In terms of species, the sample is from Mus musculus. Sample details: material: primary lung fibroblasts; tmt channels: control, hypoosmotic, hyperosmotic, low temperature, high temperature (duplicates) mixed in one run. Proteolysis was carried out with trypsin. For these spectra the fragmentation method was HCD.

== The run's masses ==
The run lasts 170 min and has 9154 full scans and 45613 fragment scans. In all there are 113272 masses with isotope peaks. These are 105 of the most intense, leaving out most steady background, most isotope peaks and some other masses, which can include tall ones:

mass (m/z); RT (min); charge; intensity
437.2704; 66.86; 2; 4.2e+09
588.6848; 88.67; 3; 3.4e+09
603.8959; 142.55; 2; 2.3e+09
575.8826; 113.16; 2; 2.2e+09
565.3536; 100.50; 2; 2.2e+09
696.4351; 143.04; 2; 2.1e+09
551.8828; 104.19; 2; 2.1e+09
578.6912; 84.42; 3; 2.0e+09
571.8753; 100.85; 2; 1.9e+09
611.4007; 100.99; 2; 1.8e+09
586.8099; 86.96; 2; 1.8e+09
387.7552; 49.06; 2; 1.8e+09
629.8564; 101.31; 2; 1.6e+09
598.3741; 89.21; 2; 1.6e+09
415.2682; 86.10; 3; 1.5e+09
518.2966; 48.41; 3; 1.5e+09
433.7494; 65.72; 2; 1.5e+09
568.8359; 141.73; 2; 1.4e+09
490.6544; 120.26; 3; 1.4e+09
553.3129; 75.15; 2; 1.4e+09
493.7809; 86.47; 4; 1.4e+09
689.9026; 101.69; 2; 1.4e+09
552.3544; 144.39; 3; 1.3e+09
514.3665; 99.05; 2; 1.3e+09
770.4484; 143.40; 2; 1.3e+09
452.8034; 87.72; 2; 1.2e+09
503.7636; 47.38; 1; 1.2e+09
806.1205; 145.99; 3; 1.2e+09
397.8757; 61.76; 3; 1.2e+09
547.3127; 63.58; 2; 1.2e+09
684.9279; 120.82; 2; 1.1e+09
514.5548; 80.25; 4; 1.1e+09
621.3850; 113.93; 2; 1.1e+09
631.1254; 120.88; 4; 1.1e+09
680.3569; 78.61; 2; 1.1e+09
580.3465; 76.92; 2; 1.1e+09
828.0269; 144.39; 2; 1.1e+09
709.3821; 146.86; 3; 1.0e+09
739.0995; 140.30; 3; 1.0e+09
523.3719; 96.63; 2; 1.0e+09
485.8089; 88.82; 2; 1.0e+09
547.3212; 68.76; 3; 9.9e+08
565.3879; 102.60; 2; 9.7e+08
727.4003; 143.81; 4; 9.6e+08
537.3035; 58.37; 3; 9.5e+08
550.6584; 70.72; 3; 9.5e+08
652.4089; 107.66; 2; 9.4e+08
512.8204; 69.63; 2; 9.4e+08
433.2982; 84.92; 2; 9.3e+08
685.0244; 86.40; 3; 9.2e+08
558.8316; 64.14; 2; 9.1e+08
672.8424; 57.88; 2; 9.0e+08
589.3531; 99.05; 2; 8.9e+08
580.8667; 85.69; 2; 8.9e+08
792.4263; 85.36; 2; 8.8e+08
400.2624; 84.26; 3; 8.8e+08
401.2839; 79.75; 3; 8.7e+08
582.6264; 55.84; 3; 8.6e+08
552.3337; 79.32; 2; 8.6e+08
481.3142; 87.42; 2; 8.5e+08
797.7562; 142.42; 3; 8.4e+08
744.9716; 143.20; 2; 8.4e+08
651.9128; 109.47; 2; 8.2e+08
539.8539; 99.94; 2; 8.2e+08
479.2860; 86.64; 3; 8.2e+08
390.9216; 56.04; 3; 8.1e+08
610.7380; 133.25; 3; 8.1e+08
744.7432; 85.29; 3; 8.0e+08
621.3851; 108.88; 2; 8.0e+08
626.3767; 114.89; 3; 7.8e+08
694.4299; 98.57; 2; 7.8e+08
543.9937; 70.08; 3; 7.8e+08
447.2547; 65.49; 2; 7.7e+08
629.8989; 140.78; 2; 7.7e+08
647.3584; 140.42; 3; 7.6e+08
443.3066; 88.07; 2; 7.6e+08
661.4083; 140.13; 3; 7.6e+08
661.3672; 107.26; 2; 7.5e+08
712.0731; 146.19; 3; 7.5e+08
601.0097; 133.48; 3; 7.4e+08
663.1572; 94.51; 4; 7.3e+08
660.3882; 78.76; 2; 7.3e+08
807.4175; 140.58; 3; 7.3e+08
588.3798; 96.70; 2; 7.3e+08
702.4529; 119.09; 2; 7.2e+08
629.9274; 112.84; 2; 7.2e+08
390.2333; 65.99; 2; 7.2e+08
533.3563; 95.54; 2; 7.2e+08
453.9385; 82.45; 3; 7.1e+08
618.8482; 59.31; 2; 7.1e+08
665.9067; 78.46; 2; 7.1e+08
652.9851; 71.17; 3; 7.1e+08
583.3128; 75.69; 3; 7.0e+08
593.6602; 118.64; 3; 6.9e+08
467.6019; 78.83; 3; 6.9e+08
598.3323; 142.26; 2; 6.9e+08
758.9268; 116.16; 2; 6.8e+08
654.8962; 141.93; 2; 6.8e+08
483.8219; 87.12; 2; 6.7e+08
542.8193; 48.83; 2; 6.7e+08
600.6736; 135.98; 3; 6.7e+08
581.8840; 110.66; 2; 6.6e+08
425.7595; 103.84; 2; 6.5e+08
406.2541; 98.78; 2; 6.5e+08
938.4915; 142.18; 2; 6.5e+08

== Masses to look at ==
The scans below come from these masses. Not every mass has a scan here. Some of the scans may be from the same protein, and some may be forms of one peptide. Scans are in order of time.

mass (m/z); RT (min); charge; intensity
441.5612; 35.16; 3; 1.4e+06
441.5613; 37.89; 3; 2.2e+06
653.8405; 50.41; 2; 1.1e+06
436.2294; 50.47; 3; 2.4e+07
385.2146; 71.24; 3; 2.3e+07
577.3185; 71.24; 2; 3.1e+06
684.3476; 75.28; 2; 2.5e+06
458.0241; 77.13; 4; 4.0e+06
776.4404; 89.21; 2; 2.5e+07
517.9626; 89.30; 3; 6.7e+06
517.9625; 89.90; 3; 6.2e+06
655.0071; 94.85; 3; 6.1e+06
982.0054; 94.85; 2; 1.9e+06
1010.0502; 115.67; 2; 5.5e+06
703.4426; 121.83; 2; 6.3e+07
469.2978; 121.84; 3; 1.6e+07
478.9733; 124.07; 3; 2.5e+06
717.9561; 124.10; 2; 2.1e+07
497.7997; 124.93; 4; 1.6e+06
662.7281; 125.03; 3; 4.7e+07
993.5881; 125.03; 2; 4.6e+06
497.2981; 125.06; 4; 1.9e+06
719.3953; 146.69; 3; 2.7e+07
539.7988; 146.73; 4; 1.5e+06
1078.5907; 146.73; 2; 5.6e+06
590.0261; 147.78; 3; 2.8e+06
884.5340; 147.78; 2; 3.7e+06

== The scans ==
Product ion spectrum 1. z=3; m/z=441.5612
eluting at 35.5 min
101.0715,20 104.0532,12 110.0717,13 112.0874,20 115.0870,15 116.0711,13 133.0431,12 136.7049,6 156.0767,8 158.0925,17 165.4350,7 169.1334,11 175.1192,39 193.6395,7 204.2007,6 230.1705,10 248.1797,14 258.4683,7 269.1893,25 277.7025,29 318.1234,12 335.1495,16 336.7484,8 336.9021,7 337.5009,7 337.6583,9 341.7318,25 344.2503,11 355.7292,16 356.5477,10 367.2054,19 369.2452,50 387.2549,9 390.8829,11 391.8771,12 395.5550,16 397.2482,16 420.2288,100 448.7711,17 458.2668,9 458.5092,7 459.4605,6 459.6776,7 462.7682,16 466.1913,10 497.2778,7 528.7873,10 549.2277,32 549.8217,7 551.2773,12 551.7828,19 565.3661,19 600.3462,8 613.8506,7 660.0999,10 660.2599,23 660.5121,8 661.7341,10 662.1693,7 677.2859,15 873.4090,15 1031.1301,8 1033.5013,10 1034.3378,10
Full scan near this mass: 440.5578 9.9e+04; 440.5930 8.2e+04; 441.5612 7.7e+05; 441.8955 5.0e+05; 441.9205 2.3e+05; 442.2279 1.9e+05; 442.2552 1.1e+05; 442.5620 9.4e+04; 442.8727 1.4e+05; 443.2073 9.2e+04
Proposed peptide: (+229.16)-RPVQM(+15.99)MC(+57.02)R (confidence 95%)
Peak labels: parent-CH4SO 3+ at 420.23 | y1 at 175.12 | y4-CH4SO at 549.23 | R-NH3 immonium at 112.09 | Q immonium at 101.07 | b3-NH3 at 565.37 | y1-NH3 at 158.09 | y2 at 335.15 | b4 2+ at 355.73 | y5-CH4SO at 677.29 | y7-CH4SO at 873.41 | C(cam) immonium at 133.04 | y2-NH3 at 318.12 | M immonium at 104.05 | intact tag at 230.17 | y3 at 466.19 | b1 2+ at 193.64

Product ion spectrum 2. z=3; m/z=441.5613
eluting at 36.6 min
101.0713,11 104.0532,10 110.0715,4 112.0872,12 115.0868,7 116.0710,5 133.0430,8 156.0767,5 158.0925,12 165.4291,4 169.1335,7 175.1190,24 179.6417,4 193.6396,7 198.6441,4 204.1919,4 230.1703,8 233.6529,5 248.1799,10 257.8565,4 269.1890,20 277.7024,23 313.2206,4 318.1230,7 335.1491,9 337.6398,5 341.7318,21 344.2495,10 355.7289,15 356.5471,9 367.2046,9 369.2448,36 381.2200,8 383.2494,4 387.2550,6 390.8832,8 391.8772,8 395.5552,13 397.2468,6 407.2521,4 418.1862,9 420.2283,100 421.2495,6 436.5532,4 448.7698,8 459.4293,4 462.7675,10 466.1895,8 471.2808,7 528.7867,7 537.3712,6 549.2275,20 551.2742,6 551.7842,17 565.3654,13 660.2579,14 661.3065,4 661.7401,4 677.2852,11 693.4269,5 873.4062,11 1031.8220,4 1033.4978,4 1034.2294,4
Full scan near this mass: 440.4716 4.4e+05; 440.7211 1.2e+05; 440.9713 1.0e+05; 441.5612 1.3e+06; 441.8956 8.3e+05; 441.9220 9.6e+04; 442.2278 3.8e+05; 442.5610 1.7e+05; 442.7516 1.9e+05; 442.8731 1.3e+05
Same precursor as scan 1. The peaks in common include scan 1's b1 2+, b4 2+, y1, y2 and y3.
Proposed peptide: (+229.16)-RPVQM(+15.99)MC(+57.02)R (confidence 75%); alternatively (+229.16)-RPVQMM(+15.99)C(+57.02)R (confidence 25%)
The site of the modification is ambiguous.
Peak labels under the best match: parent-CH4SO 3+ at 420.23 | y1 at 175.12 | y4-CH4SO at 549.23 | b4 2+ at 355.73 | b3-NH3 at 565.37 | R-NH3 immonium at 112.09 | y1-NH3 at 158.09 | Q immonium at 101.07 | y5-CH4SO at 677.29 | y7-CH4SO at 873.41 | M immonium at 104.05 | y2 at 335.15 | intact tag at 230.17 | C(cam) immonium at 133.04 | y3 at 466.19 | b1 2+ at 193.64 | y2-NH3 at 318.12 | b2-NH3 2+ at 233.65 | b4-NH3 at 693.43

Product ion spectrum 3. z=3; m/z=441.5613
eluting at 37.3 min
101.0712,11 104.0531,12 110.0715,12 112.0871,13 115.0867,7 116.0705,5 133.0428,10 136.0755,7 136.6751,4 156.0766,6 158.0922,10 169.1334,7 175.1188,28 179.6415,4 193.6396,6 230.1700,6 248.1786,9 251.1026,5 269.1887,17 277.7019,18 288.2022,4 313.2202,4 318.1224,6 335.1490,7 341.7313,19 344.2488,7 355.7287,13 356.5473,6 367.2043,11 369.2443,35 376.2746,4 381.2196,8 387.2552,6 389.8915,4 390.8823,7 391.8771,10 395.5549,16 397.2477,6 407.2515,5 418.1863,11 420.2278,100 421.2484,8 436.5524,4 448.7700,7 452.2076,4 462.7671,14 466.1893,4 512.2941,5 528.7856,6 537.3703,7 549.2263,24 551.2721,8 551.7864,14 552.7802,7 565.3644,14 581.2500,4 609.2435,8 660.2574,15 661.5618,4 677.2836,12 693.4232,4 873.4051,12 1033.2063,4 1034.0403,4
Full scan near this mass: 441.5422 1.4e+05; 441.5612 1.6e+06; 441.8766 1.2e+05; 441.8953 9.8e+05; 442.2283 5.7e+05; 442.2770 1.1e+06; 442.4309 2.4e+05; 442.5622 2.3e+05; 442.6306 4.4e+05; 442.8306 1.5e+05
The same precursor as scan 1, but 2 min later. Shared peaks include that scan's b1 2+, b4 2+, y1, y2 and y3.
Proposed peptide: (+229.16)-RPVQM(+15.99)MC(+57.02)R (confidence 65%); alternatively (+229.16)-RPVQMM(+15.99)C(+57.02)R (confidence 30%)
The site of the modification is ambiguous.
Peak labels under the best match: parent-CH4SO 3+ at 420.23 | y1 at 175.12 | y4-CH4SO at 549.23 | b3-NH3 at 565.36 | R-NH3 immonium at 112.09 | b4 2+ at 355.73 | y7-CH4SO at 873.41 | y5-CH4SO at 677.28 | M immonium at 104.05 | Q immonium at 101.07 | C(cam) immonium at 133.04 | y1-NH3 at 158.09 | y2 at 335.15 | y2-NH3 at 318.12 | intact tag at 230.17 | b1 2+ at 193.64 | b4-NH3 at 693.42 | y3 at 466.19

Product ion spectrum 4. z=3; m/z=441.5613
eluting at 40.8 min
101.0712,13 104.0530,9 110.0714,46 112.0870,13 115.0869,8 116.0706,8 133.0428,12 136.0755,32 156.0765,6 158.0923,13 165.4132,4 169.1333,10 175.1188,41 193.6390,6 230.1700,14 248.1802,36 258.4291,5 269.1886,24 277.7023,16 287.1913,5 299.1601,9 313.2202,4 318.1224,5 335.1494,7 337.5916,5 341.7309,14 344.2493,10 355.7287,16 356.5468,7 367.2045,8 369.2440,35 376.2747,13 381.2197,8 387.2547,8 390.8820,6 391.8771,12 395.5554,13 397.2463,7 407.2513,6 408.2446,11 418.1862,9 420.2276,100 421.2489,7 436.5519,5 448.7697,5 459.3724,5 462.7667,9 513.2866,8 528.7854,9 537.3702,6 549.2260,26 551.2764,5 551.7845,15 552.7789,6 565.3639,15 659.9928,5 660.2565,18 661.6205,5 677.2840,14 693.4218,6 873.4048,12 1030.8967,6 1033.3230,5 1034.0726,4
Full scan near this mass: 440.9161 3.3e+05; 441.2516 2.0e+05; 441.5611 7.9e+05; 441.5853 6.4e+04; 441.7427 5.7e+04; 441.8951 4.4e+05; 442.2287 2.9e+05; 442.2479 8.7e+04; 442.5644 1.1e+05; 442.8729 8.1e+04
Same precursor as scan 1, but 5 min later. A modification may sit on another residue here, which would move the fragments between the two sites. Shared peaks include that scan's b1 2+, b4 2+, y1 and y2.
Proposed peptide: (+229.16)-RPVQMM(+15.99)C(+57.02)R (confidence 80%); alternatively (+229.16)-RPVQM(+15.99)MC(+57.02)R (confidence 15%)
The site of the modification is ambiguous.
Peak labels under the best match: parent-CH4SO 3+ at 420.23 | y1 at 175.12 | y4-CH4SO at 549.23 | b4 2+ at 355.73 | b3-NH3 at 565.36 | intact tag at 230.17 | y5-CH4SO at 677.28 | y1-NH3 at 158.09 | R-NH3 immonium at 112.09 | Q immonium at 101.07 | C(cam) immonium at 133.04 | y7-CH4SO at 873.40 | M immonium at 104.05 | y3-CH4SO at 418.19 | y2 at 335.15 | b5 2+ at 421.25 | b1 2+ at 193.64 | b4-NH3 at 693.42 | y2-NH3 at 318.12

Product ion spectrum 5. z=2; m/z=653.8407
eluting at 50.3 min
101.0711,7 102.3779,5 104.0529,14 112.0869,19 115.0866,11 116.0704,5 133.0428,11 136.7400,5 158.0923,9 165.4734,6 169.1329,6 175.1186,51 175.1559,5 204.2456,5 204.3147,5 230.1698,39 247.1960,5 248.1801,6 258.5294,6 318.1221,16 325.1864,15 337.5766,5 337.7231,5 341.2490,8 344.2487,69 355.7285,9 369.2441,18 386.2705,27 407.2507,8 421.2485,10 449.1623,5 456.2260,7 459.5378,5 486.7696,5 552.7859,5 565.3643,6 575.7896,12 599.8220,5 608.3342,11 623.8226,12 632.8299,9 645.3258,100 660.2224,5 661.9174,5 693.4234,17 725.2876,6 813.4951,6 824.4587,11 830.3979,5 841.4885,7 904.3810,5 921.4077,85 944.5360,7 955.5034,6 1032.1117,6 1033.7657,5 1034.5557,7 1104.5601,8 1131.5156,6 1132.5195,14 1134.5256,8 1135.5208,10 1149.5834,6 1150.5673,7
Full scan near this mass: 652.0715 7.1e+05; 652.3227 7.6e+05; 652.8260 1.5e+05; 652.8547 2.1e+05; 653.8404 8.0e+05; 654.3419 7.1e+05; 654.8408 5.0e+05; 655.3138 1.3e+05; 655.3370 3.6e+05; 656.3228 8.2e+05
Proposed peptide: (+229.16)-RPVQMMC(+57.02)R (confidence 99%)
Peak labels: parent-NH3 2+ at 645.33 | y7 at 921.41 | y1 at 175.12 | intact tag at 230.17 | b1 at 386.27 | R-NH3 immonium at 112.09 | b4-NH3 at 693.42 | y2-NH3 at 318.12 | internal-PVQ at 325.19 | M immonium at 104.05 | C(cam) immonium at 133.04 | b5-NH3 at 824.46 | b5 2+ at 421.25 | y1-NH3 at 158.09 | b4 2+ at 355.73 | internal-PVQM at 456.23 | Q immonium at 101.07 | b5 at 841.49 | b6-NH3 at 955.50 | a5 at 813.50 | y5 at 725.29 | b3-NH3 at 565.36 | y3-NH3 at 449.16 | b6 2+ at 486.77 | y7-NH3 at 904.38

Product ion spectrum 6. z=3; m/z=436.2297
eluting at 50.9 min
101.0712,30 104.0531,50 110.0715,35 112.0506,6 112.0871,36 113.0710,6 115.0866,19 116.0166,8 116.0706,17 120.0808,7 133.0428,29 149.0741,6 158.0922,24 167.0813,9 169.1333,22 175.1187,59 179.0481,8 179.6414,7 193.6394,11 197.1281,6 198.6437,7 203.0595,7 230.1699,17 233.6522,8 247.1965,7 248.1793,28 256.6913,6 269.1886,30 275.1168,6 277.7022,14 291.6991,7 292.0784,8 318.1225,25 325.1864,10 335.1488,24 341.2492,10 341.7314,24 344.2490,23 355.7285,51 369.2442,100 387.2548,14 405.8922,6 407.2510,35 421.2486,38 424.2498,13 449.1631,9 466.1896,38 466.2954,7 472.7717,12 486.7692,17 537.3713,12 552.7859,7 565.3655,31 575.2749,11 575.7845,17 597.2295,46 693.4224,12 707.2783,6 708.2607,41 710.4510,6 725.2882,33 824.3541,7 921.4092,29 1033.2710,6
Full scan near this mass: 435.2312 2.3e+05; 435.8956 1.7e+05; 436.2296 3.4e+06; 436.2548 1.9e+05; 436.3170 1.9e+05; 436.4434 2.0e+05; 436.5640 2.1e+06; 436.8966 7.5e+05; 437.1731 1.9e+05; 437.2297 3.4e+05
Same neutral mass as scan 5, at another charge. Shared peaks include scan 5's b4 2+, b5 2+, b6 2+, y1, y5 and y7.
Proposed peptide: (+229.16)-RPVQMMC(+57.02)R (confidence 99%)
Peak labels: y1 at 175.12 | b4 2+ at 355.73 | M immonium at 104.05 | y4 at 597.23 | y5-NH3 at 708.26 | b5 2+ at 421.25 | y3 at 466.19 | R-NH3 immonium at 112.09 | y5 at 725.29 | b3-NH3 at 565.37 | Q immonium at 101.07 | y7 at 921.41 | C(cam) immonium at 133.04 | y2-NH3 at 318.12 | y1-NH3 at 158.09 | y2 at 335.15 | internal-PV-CO at 169.13 | b6 2+ at 486.77 | intact tag at 230.17 | b4-NH3 at 693.42 | b1 2+ at 193.64 | internal-PVQ at 325.19 | y3-NH3 at 449.16 | internal-MC(+57.02) at 292.08 | b2-NH3 2+ at 233.65 | b3 2+ at 291.70 | b2-NH3 at 466.30 | y6 at 824.35 | b4 at 710.45 | internal-PV at 197.13

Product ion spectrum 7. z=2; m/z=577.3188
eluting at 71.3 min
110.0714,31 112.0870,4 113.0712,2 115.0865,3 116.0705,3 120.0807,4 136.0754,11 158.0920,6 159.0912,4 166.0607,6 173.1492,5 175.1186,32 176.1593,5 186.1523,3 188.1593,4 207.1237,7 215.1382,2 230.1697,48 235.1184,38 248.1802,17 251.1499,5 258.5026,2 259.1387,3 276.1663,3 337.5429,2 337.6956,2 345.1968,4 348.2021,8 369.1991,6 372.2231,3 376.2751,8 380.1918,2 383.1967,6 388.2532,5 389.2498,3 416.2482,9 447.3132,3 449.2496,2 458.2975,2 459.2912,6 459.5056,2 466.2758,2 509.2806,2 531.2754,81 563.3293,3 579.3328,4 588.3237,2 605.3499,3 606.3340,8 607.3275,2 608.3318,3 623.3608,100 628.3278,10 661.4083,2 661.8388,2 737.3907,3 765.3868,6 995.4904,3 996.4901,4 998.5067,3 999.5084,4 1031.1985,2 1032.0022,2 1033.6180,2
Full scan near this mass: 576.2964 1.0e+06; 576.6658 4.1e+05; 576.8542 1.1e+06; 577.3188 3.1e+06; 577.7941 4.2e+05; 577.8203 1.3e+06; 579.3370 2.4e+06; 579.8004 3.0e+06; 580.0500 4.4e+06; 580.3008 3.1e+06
Proposed peptide: (+229.16)-WDPHLTR (confidence 99%)
Peak labels: y5 at 623.36 | b2 at 531.28 | intact tag at 230.17 | internal-PH at 235.12 | y1 at 175.12 | H immonium at 110.07 | b3 at 628.33 | b1 at 416.25 | y5-NH3 at 606.33 | internal-PHL at 348.20 | internal-PH-CO at 207.12 | b4 at 765.39 | y1-NH3 at 158.09 | b4 2+ at 383.20 | a1 at 388.25 | internal-HL at 251.15 | W immonium at 159.09 | R-NH3 immonium at 112.09 | y5-H2O at 605.35 | a4 at 737.39 | y2 at 276.17 | y3-NH3 at 372.22 | y3 at 389.25 | y2-NH3 at 259.14 | y4-NH3 at 509.28 | internal-PHLT at 449.25 | internal-LT at 215.14

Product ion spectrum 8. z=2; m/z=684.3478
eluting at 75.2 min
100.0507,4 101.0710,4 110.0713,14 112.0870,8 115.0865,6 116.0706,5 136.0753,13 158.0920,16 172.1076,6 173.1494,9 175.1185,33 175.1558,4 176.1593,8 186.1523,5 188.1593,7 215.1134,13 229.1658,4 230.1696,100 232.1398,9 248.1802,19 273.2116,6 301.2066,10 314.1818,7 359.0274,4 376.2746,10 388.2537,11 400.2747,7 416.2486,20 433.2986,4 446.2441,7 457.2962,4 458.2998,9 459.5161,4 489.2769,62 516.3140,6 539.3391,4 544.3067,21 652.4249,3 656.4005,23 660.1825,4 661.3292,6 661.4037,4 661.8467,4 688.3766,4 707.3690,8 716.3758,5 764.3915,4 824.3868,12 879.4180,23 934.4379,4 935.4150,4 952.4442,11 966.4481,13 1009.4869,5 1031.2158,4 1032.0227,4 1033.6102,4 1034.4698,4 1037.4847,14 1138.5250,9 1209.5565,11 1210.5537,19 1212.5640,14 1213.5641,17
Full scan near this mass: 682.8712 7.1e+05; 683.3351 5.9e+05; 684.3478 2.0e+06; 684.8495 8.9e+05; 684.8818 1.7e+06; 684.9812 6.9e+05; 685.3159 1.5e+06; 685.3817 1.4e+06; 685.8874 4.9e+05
Proposed peptide: (+229.16)-WQYGDSAVGR (confidence 99%)
Peak labels: intact tag at 230.17 | y5 at 489.28 | y1 at 175.12 | b5 at 879.42 | b2 at 544.31 | b1 at 416.25 | y1-NH3 at 158.09 | b7 at 1037.48 | b6 at 966.45 | Y immonium at 136.08 | y2-NH3 at 215.11 | y8 at 824.39 | a1 at 388.25 | y9 at 952.44 | y2 at 232.14 | R-NH3 immonium at 112.09 | b3 at 707.37 | y3-NH3 at 314.18 | y7 at 661.33 | a2 at 516.31 | a7 at 1009.49 | y9-NH3 at 935.42 | b4 at 764.39 | Q immonium at 101.07 | y9-H2O at 934.44

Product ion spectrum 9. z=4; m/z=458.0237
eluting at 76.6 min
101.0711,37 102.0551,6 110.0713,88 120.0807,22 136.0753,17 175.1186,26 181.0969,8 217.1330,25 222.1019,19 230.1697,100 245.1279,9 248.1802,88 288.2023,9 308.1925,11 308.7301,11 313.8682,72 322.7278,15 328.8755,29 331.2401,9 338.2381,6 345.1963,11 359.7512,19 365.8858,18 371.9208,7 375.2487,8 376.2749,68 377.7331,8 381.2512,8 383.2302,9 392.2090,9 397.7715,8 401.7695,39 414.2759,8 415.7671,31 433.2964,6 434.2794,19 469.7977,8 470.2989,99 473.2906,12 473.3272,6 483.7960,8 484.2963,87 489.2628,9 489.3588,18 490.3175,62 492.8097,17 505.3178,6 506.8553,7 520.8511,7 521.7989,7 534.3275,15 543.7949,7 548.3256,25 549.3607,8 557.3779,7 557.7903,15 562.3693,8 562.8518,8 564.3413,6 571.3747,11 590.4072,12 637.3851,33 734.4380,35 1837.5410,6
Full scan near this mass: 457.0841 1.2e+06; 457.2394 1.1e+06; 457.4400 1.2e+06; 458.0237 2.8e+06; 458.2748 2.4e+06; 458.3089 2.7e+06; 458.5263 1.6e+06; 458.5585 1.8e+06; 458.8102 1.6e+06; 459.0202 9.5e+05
Proposed peptide: (+229.16)-GK(+229.16)WHQPFNK(+229.16) (confidence 99%)
Peak labels: intact tag at 230.17 | H immonium at 110.07 | b4 2+ at 484.30 | y1 at 376.27 | y2 at 490.32 | Q immonium at 101.07 | y4 at 734.44 | y3 at 637.39 | b3 2+ at 415.77 | b5 2+ at 548.33 | F immonium at 120.08 | b5 3+ at 365.89 | b2 2+ at 322.73 | y2-NH3 at 473.29

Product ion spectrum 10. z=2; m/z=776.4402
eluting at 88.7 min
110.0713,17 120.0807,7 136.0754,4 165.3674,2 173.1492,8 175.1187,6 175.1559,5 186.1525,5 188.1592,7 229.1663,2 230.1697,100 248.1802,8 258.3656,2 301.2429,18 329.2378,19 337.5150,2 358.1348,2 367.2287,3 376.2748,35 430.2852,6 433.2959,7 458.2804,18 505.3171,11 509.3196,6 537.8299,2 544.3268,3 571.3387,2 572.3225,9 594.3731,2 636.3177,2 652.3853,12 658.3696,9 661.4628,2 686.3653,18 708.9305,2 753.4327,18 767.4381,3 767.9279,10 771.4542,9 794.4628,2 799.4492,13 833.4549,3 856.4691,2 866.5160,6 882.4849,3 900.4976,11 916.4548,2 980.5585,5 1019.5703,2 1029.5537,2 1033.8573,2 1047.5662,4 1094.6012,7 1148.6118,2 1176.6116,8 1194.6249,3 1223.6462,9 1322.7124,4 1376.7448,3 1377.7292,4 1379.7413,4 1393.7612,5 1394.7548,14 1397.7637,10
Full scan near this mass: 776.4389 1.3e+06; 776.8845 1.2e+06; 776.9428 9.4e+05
Proposed peptide: (+229.16)-VENNLTFEK(+229.16) (confidence 99%)
Peak labels: intact tag at 230.17 | y1 at 376.27 | b1 at 329.24 | b4 at 686.37 | y4 at 753.43 | a1 at 301.24 | b2 at 458.28 | b5 at 799.45 | y3 at 652.39 | y2 at 505.32 | b6 at 900.50 | parent-NH3 2+ at 767.93 | y8 at 1223.65 | a5 at 771.45 | b3 at 572.32 | a4 at 658.37 | b8 at 1176.61 | y7 at 1094.60 | F immonium at 120.08 | y5 at 866.52 | a2 at 430.29 | y6 at 980.56 | b7 at 1047.57 | parent-H2O 2+ at 767.44 | b6-H2O at 882.48 | a3 at 544.33 | b7-H2O at 1029.55 | a7 at 1019.57 | internal-ENN at 358.13 | a8 at 1148.61

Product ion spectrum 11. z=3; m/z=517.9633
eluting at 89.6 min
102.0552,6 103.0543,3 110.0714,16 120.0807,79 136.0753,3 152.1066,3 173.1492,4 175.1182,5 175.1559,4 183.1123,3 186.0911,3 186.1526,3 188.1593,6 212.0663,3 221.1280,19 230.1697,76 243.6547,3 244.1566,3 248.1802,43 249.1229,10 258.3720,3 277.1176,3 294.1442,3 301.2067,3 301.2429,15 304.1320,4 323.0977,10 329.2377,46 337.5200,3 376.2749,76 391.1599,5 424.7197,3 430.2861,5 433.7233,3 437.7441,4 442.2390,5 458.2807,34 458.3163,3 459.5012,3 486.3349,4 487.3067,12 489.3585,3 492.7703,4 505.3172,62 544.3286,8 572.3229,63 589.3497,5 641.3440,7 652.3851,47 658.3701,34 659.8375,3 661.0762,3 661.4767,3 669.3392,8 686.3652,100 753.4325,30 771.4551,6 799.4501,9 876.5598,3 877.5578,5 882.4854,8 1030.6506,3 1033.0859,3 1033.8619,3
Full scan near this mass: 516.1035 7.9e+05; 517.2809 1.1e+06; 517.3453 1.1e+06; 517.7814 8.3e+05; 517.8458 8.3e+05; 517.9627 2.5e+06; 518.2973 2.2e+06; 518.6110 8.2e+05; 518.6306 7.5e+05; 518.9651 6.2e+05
Same neutral mass as scan 10, in a different charge state. The peaks in common include scan 10's b2, b3, b4, b5, y1, y2, y3 and y4.
Proposed peptide: (+229.16)-VENNLTFEK(+229.16) (confidence 99%)
Peak labels: b4 at 686.37 | F immonium at 120.08 | y1 at 376.27 | intact tag at 230.17 | b3 at 572.32 | y2 at 505.32 | y3 at 652.39 | b1 at 329.24 | a4 at 658.37 | b2 at 458.28 | y4 at 753.43 | internal-TF-CO at 221.13 | a1 at 301.24 | y2-H2O at 487.31 | internal-TF at 249.12 | b5 at 799.45 | b6-H2O at 882.49 | b4-NH3 at 669.34 | a3 at 544.33 | a5 at 771.46 | E immonium at 102.06 | a2 at 430.29 | internal-FE at 277.12 | y2-H2O 2+ at 244.16

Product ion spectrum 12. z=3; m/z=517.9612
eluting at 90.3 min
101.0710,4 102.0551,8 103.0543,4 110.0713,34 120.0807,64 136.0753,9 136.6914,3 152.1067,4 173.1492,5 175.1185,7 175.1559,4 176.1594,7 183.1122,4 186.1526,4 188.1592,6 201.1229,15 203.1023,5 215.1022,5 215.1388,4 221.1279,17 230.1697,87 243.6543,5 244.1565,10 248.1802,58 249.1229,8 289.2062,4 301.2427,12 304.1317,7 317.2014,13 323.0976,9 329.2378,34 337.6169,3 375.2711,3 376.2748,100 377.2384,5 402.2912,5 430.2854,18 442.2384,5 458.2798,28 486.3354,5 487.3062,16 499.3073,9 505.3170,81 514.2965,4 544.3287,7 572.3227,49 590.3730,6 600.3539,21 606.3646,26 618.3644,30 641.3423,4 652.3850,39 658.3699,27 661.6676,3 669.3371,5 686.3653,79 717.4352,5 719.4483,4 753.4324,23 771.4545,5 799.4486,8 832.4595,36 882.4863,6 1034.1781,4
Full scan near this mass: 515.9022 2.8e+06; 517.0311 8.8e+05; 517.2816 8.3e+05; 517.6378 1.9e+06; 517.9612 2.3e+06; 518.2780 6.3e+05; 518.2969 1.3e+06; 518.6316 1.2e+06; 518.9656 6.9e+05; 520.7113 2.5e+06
Same neutral mass as scan 10, in a different charge state, but 2 min later. The peaks in common include that scan's b2, b3, b4, b5, y1, y2, y3 and y4.
Proposed peptide: (+229.16)-VENNLTFEK(+229.16) (confidence 99%)
Peak labels: y1 at 376.27 | intact tag at 230.17 | y2 at 505.32 | b4 at 686.37 | F immonium at 120.08 | b3 at 572.32 | y3 at 652.39 | b1 at 329.24 | b2 at 458.28 | a4 at 658.37 | y4 at 753.43 | a2 at 430.29 | internal-TF-CO at 221.13 | y2-H2O at 487.31 | a1 at 301.24 | y2-H2O 2+ at 244.16 | E immonium at 102.06 | internal-TF at 249.12 | b5 at 799.45 | a3 at 544.33 | b6-H2O at 882.49 | a5 at 771.45 | b4-NH3 at 669.34 | internal-LT at 215.14

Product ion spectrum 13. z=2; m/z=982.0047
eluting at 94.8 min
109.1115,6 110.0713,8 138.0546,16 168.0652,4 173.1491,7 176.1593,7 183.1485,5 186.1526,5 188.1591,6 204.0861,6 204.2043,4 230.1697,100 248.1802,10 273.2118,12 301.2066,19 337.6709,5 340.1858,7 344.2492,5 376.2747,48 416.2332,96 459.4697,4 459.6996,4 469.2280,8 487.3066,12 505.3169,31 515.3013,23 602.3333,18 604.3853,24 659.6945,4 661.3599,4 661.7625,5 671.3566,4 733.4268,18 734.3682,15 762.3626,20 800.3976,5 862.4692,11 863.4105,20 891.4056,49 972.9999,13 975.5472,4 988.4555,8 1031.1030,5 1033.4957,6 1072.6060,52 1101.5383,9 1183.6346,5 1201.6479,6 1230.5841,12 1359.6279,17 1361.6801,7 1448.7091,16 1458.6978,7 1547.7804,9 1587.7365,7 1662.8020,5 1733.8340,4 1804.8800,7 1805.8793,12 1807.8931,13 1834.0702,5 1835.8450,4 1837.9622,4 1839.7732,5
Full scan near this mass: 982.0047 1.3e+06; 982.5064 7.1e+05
Proposed peptide: (+229.16)-ADVSC(+57.02)EPLEEVEK(+229.16) (confidence 99%)
Peak labels: intact tag at 230.17 | b2 at 416.23 | y7 at 1072.61 | b6 at 891.41 | y1 at 376.27 | y2 at 505.32 | y3 at 604.39 | b3 at 515.30 | a6 at 863.41 | b5 at 762.36 | b1 at 301.21 | b4 at 602.33 | y4 at 733.43 | b10 at 1359.63 | y10 at 1448.71 | a5 at 734.37 | parent-H2O 2+ at 973.00 | a1 at 273.21 | a3 at 487.31 | b9 at 1230.58 | y5 at 862.47 | y11 at 1547.78 | b8 at 1101.54 | internal-EPLE at 469.23 | b7 at 988.46 | b12 at 1587.74 | internal-EPL at 340.19 | y9 at 1361.68 | b11 at 1458.70 | y8 at 1201.65 | y12 at 1662.80 | y8-H2O at 1183.63 | y6 at 975.55

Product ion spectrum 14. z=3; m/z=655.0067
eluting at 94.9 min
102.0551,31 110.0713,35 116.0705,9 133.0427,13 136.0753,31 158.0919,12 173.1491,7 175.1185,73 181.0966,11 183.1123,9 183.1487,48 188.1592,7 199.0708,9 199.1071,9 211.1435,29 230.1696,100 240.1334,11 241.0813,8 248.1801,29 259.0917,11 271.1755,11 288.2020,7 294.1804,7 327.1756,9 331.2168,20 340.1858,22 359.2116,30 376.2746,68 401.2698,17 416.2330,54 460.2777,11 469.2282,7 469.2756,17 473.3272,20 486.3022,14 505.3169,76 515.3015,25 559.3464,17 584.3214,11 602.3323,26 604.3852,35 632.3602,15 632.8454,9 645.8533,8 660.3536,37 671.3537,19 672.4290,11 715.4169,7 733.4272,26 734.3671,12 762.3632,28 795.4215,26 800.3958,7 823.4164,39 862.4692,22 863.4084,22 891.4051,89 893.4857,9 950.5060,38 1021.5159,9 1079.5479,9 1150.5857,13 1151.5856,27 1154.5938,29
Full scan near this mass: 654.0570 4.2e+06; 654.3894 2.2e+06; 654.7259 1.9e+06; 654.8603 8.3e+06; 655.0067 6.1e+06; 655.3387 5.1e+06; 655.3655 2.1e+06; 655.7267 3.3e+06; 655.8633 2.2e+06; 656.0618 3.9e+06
Same neutral mass as scan 13, at another charge and at about the same time. Recurring here: that scan's b4, b5, b6, y1, y2, y3, y4 and y5.
Proposed peptide: (+229.16)-ADVSC(+57.02)EPLEEVEK(+229.16) (confidence 99%)
Peak labels: intact tag at 230.17 | b6 at 891.41 | y2 at 505.32 | y1 at 376.27 | b2 at 416.23 | y3 at 604.39 | E immonium at 102.06 | b5 at 762.36 | b4 at 602.33 | y4 at 733.43 | b3 at 515.30 | a6 at 863.41 | internal-EPL at 340.19 | y5 at 862.47 | C(cam) immonium at 133.04 | a5 at 734.37 | b4-H2O at 584.32 | internal-EPLE at 469.23 | y3-NH3 2+ at 294.18 | y4-H2O at 715.42
Apparently also in the isolation window: (+229.16)-EGPFYPTLR, charge 2, m/z 654.86; its peaks: y1 at 175.12 | y2 at 288.20 | y4 at 486.30 | b4 at 660.35 | b5 at 823.42 | y7 at 893.49 | y8 at 950.51 | b7 at 1021.52

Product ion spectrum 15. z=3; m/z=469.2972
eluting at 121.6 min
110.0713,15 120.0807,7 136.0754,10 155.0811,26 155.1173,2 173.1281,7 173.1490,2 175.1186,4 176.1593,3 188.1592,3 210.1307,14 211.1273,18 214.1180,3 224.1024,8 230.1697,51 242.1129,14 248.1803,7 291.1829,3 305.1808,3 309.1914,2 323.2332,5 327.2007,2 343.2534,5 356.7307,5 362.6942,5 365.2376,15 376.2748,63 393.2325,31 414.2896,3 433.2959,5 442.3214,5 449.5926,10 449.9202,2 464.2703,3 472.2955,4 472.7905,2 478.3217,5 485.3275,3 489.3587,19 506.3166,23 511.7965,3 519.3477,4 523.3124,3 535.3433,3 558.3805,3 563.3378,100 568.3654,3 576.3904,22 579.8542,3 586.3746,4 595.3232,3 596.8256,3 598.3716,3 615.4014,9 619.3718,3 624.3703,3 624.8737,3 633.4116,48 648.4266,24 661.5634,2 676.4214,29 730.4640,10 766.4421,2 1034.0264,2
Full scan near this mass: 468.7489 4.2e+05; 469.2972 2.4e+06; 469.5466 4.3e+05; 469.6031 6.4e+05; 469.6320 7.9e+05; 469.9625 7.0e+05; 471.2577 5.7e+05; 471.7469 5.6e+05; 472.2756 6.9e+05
Proposed peptide: (+229.16)-YLGLPGSLK(+229.16) (confidence 99%)
Peak labels: b3 at 563.34 | y1 at 376.27 | intact tag at 230.17 | y4 at 633.41 | b1 at 393.23 | b4 at 676.42 | internal-PG at 155.08 | a4 at 648.43 | b2 at 506.32 | y3 at 576.39 | y2 at 489.36 | a1 at 365.24 | internal-PGS at 242.11 | Y immonium at 136.08 | y5 at 730.46 | y4-H2O at 615.40 | internal-PGS-H2O at 224.10 | a2 at 478.32 | y5-H2O 2+ at 356.73 | a3 at 535.34 | y3-H2O at 558.38

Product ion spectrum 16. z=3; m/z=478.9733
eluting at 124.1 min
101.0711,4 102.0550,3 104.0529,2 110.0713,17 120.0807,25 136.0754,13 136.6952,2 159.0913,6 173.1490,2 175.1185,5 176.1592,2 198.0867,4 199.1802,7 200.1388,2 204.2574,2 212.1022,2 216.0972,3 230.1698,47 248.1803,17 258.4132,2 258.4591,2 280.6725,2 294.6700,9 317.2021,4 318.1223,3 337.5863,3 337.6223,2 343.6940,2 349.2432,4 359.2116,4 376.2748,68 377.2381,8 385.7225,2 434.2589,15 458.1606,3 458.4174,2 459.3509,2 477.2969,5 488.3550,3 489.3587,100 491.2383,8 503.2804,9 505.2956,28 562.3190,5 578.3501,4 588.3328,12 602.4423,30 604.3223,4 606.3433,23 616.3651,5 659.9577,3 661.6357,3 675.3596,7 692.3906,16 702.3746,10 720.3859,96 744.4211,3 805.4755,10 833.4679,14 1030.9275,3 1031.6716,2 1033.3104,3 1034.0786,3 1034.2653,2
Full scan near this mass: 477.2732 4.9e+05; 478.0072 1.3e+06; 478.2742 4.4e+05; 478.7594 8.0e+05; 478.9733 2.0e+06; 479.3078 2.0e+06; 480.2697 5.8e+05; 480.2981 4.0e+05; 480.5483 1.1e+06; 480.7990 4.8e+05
Proposed peptide: (+229.16)-FGATNIILK(+229.16) (confidence 99%)
Peak labels: y2 at 489.36 | b5 at 720.39 | y1 at 376.27 | intact tag at 230.17 | y3 at 602.44 | b3 at 505.30 | F immonium at 120.08 | b4 at 606.34 | a5 at 692.39 | b2 at 434.26 | b6 at 833.47 | b4-H2O at 588.33 | a6 at 805.48 | b5-H2O at 702.37 | b1 at 377.24 | a3 at 477.30 | a1 at 349.24 | internal-TN-H2O at 198.09 | a4 at 578.35 | internal-TN at 216.10

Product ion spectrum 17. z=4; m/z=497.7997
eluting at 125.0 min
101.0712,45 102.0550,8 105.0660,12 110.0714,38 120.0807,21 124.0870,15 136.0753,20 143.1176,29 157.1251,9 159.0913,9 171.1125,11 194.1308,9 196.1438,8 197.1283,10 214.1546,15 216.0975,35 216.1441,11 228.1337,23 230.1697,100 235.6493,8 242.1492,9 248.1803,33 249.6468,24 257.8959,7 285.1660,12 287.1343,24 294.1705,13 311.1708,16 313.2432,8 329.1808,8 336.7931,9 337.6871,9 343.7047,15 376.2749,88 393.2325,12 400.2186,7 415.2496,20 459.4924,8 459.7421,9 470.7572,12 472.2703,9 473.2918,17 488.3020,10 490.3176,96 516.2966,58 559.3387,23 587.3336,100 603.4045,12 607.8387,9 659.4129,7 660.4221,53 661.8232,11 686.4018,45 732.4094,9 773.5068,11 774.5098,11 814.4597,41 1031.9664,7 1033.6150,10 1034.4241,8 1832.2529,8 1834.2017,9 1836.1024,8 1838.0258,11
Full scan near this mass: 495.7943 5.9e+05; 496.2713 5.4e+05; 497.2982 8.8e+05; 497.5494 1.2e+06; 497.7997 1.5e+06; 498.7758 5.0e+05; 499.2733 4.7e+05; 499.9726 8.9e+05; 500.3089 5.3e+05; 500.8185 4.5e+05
Proposed peptide: (+229.16)-GQTAVQISQALGLNK(+229.16) isolated at M+2 (confidence 99%)
Peak labels: intact tag at 230.17 | b4 at 587.33 | y2 at 490.32 | y1 at 376.27 | b3 at 516.30 | y4 at 660.42 | b5 at 686.40 | Q immonium at 101.07 | b6 at 814.46 | internal-SQ at 216.10 | internal-AV-CO at 143.12 | internal-SQA at 287.13 | a4 at 559.34 | internal-VQ at 228.13 | b2 at 415.25 | y2-NH3 at 473.29 | internal-QIS-H2O at 311.17 | internal-QI-CO at 214.15 | y3 at 603.40 | y5 iso1 at 774.51 | internal-AV at 171.11 | y5 at 773.51 | a3 at 488.30 | internal-QI at 242.15 | internal-QIS at 329.18 | internal-QTAV at 400.22

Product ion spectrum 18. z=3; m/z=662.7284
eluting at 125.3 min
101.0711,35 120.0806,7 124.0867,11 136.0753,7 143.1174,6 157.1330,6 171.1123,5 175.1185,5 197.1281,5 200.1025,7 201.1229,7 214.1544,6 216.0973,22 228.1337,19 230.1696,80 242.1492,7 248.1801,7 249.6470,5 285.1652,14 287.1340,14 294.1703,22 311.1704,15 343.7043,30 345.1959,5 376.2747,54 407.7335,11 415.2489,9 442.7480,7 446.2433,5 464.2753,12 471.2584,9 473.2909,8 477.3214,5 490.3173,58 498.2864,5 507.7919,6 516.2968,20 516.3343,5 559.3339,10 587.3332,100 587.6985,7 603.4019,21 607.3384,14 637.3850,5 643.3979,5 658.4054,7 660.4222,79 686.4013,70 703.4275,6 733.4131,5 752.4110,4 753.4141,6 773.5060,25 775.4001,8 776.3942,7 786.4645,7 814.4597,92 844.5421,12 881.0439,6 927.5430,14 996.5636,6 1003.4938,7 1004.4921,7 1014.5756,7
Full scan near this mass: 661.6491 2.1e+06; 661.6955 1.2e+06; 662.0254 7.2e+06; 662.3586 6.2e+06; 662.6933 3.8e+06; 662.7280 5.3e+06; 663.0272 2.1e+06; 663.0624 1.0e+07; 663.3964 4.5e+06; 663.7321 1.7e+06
Proposed peptide: (+229.16)-GQTAVQISQALGLNK(+229.16) (confidence 99%)
Peak labels: b4 at 587.33 | b6 at 814.46 | intact tag at 230.17 | y4 at 660.42 | b5 at 686.40 | y2 at 490.32 | y1 at 376.27 | Q immonium at 101.07 | y5 at 773.51 | internal-SQ at 216.10 | y3 at 603.40 | b3 at 516.30 | internal-VQ at 228.13 | b7 at 927.54 | internal-SQA at 287.13 | y6 at 844.54 | b2 at 415.25 | y2-NH3 at 473.29 | internal-QI at 242.15 | internal-IS at 201.12 | a5 at 658.41 | y13 2+ at 786.46 | internal-QA at 200.10 | b8 at 1014.58 | b8-H2O at 996.56 | internal-QI-CO at 214.15 | internal-AV-CO at 143.12 | b3-H2O at 498.29 | internal-AV at 171.11 | y4-NH3 at 643.40

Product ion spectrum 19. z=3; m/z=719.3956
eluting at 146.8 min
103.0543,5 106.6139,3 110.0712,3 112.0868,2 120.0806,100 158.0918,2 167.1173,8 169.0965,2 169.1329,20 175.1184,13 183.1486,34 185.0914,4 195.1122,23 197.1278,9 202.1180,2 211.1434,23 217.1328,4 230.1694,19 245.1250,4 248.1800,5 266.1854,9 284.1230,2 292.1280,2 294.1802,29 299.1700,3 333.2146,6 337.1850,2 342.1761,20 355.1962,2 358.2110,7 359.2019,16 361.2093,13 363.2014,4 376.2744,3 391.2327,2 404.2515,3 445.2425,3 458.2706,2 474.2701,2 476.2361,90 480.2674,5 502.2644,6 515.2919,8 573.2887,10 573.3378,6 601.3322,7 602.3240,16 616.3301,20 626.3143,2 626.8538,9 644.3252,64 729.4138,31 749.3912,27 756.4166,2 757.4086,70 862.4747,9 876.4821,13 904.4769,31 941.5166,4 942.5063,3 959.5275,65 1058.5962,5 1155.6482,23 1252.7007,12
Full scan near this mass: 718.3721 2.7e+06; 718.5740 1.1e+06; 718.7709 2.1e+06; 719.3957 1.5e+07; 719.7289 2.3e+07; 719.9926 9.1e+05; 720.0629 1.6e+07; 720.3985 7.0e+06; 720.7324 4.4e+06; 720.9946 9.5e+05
Proposed peptide: (+229.16)-MDPALFPPVPLFSGVPSR (confidence 99%)
Peak labels: F immonium at 120.08 | b2 at 476.24 | b5 at 757.41 | y9 at 959.53 | b4 at 644.33 | internal-PL-CO at 183.15 | b6 at 904.48 | a5 at 729.41 | internal-PPV at 294.18 | y7 at 749.39 | internal-PL at 211.14 | internal-PP at 195.11 | y11 at 1155.65 | y3-NH3 at 342.18 | internal-PV-CO at 169.13 | a4 at 616.33 | intact tag at 230.17 | y6 at 602.32 | y3 at 359.20 | y1 at 175.12 | a6 at 876.48 | b1 at 361.21 | y12 at 1252.70 | b3 at 573.29 | internal-PV at 197.13 | y8 at 862.47 | y12 2+ at 626.85 | y5 at 515.29 | internal-PP-CO at 167.12 | internal-PLFSGV at 601.33 | internal-LFP at 358.21 | internal-PLFSG at 502.26 | a1 at 333.21 | y10 at 1058.60 | y9 2+ at 480.27 | y2-NH3 at 245.13 | internal-PS at 185.09 | y9-H2O at 941.52 | internal-PLFS at 445.24 | y9-NH3 at 942.51 | y4 at 458.27 | internal-DPA at 284.12 | R-NH3 immonium at 112.09 | internal-PPVP at 391.23 | b4-H2O at 626.31 | internal-FSG at 292.13 | y1-NH3 at 158.09 | internal-PA at 169.10

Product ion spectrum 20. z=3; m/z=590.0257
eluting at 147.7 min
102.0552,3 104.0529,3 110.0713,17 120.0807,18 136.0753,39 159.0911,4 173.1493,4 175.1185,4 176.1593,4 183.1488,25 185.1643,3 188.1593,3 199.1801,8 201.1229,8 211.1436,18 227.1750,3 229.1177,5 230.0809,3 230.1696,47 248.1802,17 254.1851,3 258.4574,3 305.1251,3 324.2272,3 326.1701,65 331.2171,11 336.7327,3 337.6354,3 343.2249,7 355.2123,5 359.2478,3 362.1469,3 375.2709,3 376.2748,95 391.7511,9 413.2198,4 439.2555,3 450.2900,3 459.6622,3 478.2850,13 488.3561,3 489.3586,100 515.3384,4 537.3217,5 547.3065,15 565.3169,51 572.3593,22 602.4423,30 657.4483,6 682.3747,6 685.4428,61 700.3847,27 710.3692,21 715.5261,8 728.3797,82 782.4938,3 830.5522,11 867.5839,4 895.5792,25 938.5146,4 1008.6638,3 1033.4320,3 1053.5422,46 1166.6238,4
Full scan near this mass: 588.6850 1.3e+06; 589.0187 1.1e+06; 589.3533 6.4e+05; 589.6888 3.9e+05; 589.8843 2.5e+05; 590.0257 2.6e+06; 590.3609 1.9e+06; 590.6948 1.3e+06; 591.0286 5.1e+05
Proposed peptide: (+229.16)-TFSYPLDLLLK(+229.16) (confidence 99%)
Peak labels: y2 at 489.36 | y1 at 376.27 | b4 at 728.38 | internal-PLD at 326.17 | b3 at 565.32 | intact tag at 230.17 | b7 at 1053.54 | Y immonium at 136.08 | y3 at 602.44 | a4 at 700.38 | internal-PL-CO at 183.15 | b4-H2O at 710.37 | internal-PL at 211.14 | F immonium at 120.08 | b3-H2O at 547.31 | b2 at 478.29 | b1 at 331.22 | y5 at 830.55 | internal-LD-CO at 201.12 | y4 at 715.53 | internal-LL-CO at 199.18 | a3 at 537.32 | internal-LD at 229.12 | b8 at 1166.62 | b6 at 938.51 | internal-LL at 227.18 | internal-PLDL at 439.26 | a2 at 450.29 | y1-NH3 at 359.25

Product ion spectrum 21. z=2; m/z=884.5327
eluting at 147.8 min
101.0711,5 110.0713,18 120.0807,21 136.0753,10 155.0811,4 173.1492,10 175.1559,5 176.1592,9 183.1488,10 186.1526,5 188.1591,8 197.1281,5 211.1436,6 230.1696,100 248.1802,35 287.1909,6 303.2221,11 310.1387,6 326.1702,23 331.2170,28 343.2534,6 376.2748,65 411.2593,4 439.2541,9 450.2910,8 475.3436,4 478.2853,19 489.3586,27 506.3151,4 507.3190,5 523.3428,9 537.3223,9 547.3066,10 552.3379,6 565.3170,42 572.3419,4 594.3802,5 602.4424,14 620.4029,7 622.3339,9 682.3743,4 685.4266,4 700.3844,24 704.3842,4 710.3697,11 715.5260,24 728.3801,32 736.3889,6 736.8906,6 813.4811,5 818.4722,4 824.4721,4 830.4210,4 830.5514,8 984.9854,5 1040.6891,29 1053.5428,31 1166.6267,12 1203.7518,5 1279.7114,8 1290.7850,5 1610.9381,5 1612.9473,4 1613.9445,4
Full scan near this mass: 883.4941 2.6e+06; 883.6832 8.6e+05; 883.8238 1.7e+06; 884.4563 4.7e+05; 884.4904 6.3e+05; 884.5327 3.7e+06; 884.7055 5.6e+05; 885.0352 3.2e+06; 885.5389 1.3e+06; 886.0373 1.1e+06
The same neutral mass as scan 20, at another charge and at about the same time. Recurring here: scan 20's b4, b7, b8, y1, y2, y3, y4 and y5.
Proposed peptide: (+229.16)-TFSYPLDLLLK(+229.16) (confidence 99%)
Peak labels: intact tag at 230.17 | y1 at 376.27 | b3 at 565.32 | b4 at 728.38 | b7 at 1053.54 | y7 at 1040.69 | b1 at 331.22 | y2 at 489.36 | y4 at 715.53 | a4 at 700.38 | internal-PLD at 326.17 | F immonium at 120.08 | b2 at 478.29 | y3 at 602.44 | b8 at 1166.63 | a1 at 303.22 | b4-H2O at 710.37 | internal-PL-CO at 183.15 | b3-H2O at 547.31 | Y immonium at 136.08 | a3 at 537.32 | internal-PLDL at 439.25 | b9 at 1279.71 | y5 at 830.55 | a2 at 450.29 | internal-PLDLL at 552.34 | internal-PL at 211.14 | y8 at 1203.75 | y9 at 1290.79

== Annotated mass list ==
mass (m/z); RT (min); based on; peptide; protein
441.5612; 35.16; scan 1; (+229.16)-RPVQM(+15.99)MC(+57.02)R; Serpinb9
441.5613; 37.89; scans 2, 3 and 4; (+229.16)-RPVQMM(+15.99)C(+57.02)R (site uncertain); Serpinb9
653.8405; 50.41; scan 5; (+229.16)-RPVQMMC(+57.02)R; Serpinb9
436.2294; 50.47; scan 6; (+229.16)-RPVQMMC(+57.02)R; Serpinb9
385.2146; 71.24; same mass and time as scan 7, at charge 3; (+229.16)-WDPHLTR; Mogs
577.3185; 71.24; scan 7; (+229.16)-WDPHLTR; Mogs
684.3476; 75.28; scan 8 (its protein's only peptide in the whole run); (+229.16)-WQYGDSAVGR; Xiap (rests on one peptide)
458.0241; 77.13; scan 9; (+229.16)-GK(+229.16)WHQPFNK(+229.16); Serpinb9
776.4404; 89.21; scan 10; (+229.16)-VENNLTFEK(+229.16); Serpinb9
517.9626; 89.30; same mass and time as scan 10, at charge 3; (+229.16)-VENNLTFEK(+229.16); Serpinb9
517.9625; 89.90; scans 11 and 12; (+229.16)-VENNLTFEK(+229.16); Serpinb9
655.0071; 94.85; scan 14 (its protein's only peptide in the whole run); (+229.16)-ADVSC(+57.02)EPLEEVEK(+229.16); Tp53bp1 (rests on one peptide)
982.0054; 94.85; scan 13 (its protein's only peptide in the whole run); (+229.16)-ADVSC(+57.02)EPLEEVEK(+229.16); Tp53bp1 (rests on one peptide)
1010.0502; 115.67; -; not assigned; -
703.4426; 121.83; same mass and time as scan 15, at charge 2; (+229.16)-YLGLPGSLK(+229.16); Mogs
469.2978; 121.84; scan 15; (+229.16)-YLGLPGSLK(+229.16); Mogs
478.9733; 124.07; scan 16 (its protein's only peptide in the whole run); (+229.16)-FGATNIILK(+229.16); Lpgat1 (rests on one peptide)
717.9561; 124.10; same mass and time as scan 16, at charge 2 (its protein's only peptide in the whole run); (+229.16)-FGATNIILK(+229.16); Lpgat1 (rests on one peptide)
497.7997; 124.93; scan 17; (+229.16)-GQTAVQISQALGLNK(+229.16) isolated at M+2; Serpinb9
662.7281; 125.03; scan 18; (+229.16)-GQTAVQISQALGLNK(+229.16); Serpinb9
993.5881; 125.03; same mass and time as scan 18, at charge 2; (+229.16)-GQTAVQISQALGLNK(+229.16); Serpinb9
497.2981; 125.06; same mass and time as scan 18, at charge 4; (+229.16)-GQTAVQISQALGLNK(+229.16); Serpinb9
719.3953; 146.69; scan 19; (+229.16)-MDPALFPPVPLFSGVPSR; Mogs
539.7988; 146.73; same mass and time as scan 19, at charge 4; (+229.16)-MDPALFPPVPLFSGVPSR; Mogs
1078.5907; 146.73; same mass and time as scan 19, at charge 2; (+229.16)-MDPALFPPVPLFSGVPSR; Mogs
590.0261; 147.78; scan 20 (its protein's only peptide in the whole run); (+229.16)-TFSYPLDLLLK(+229.16); Trappc4 (rests on one peptide)
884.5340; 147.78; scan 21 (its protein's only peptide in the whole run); (+229.16)-TFSYPLDLLLK(+229.16); Trappc4 (rests on one peptide)

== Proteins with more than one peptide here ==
- Scans 1, 2, 3, 4, 5, 6, 9, 10, 11, 12, 17 and 18: 4 peptides of Leukocyte elastase inhibitor (Serpinb9, O08797). These scans cover residues 48-62, 169-177, 193-200 and 242-250 of its 374 residues.
- Scans 7, 15 and 19: 3 peptides of Mannosyl-oligosaccharide glucosidase (Mogs, Q80UM7). These scans cover residues 296-304, 421-438 and 459-465 of its 834 residues.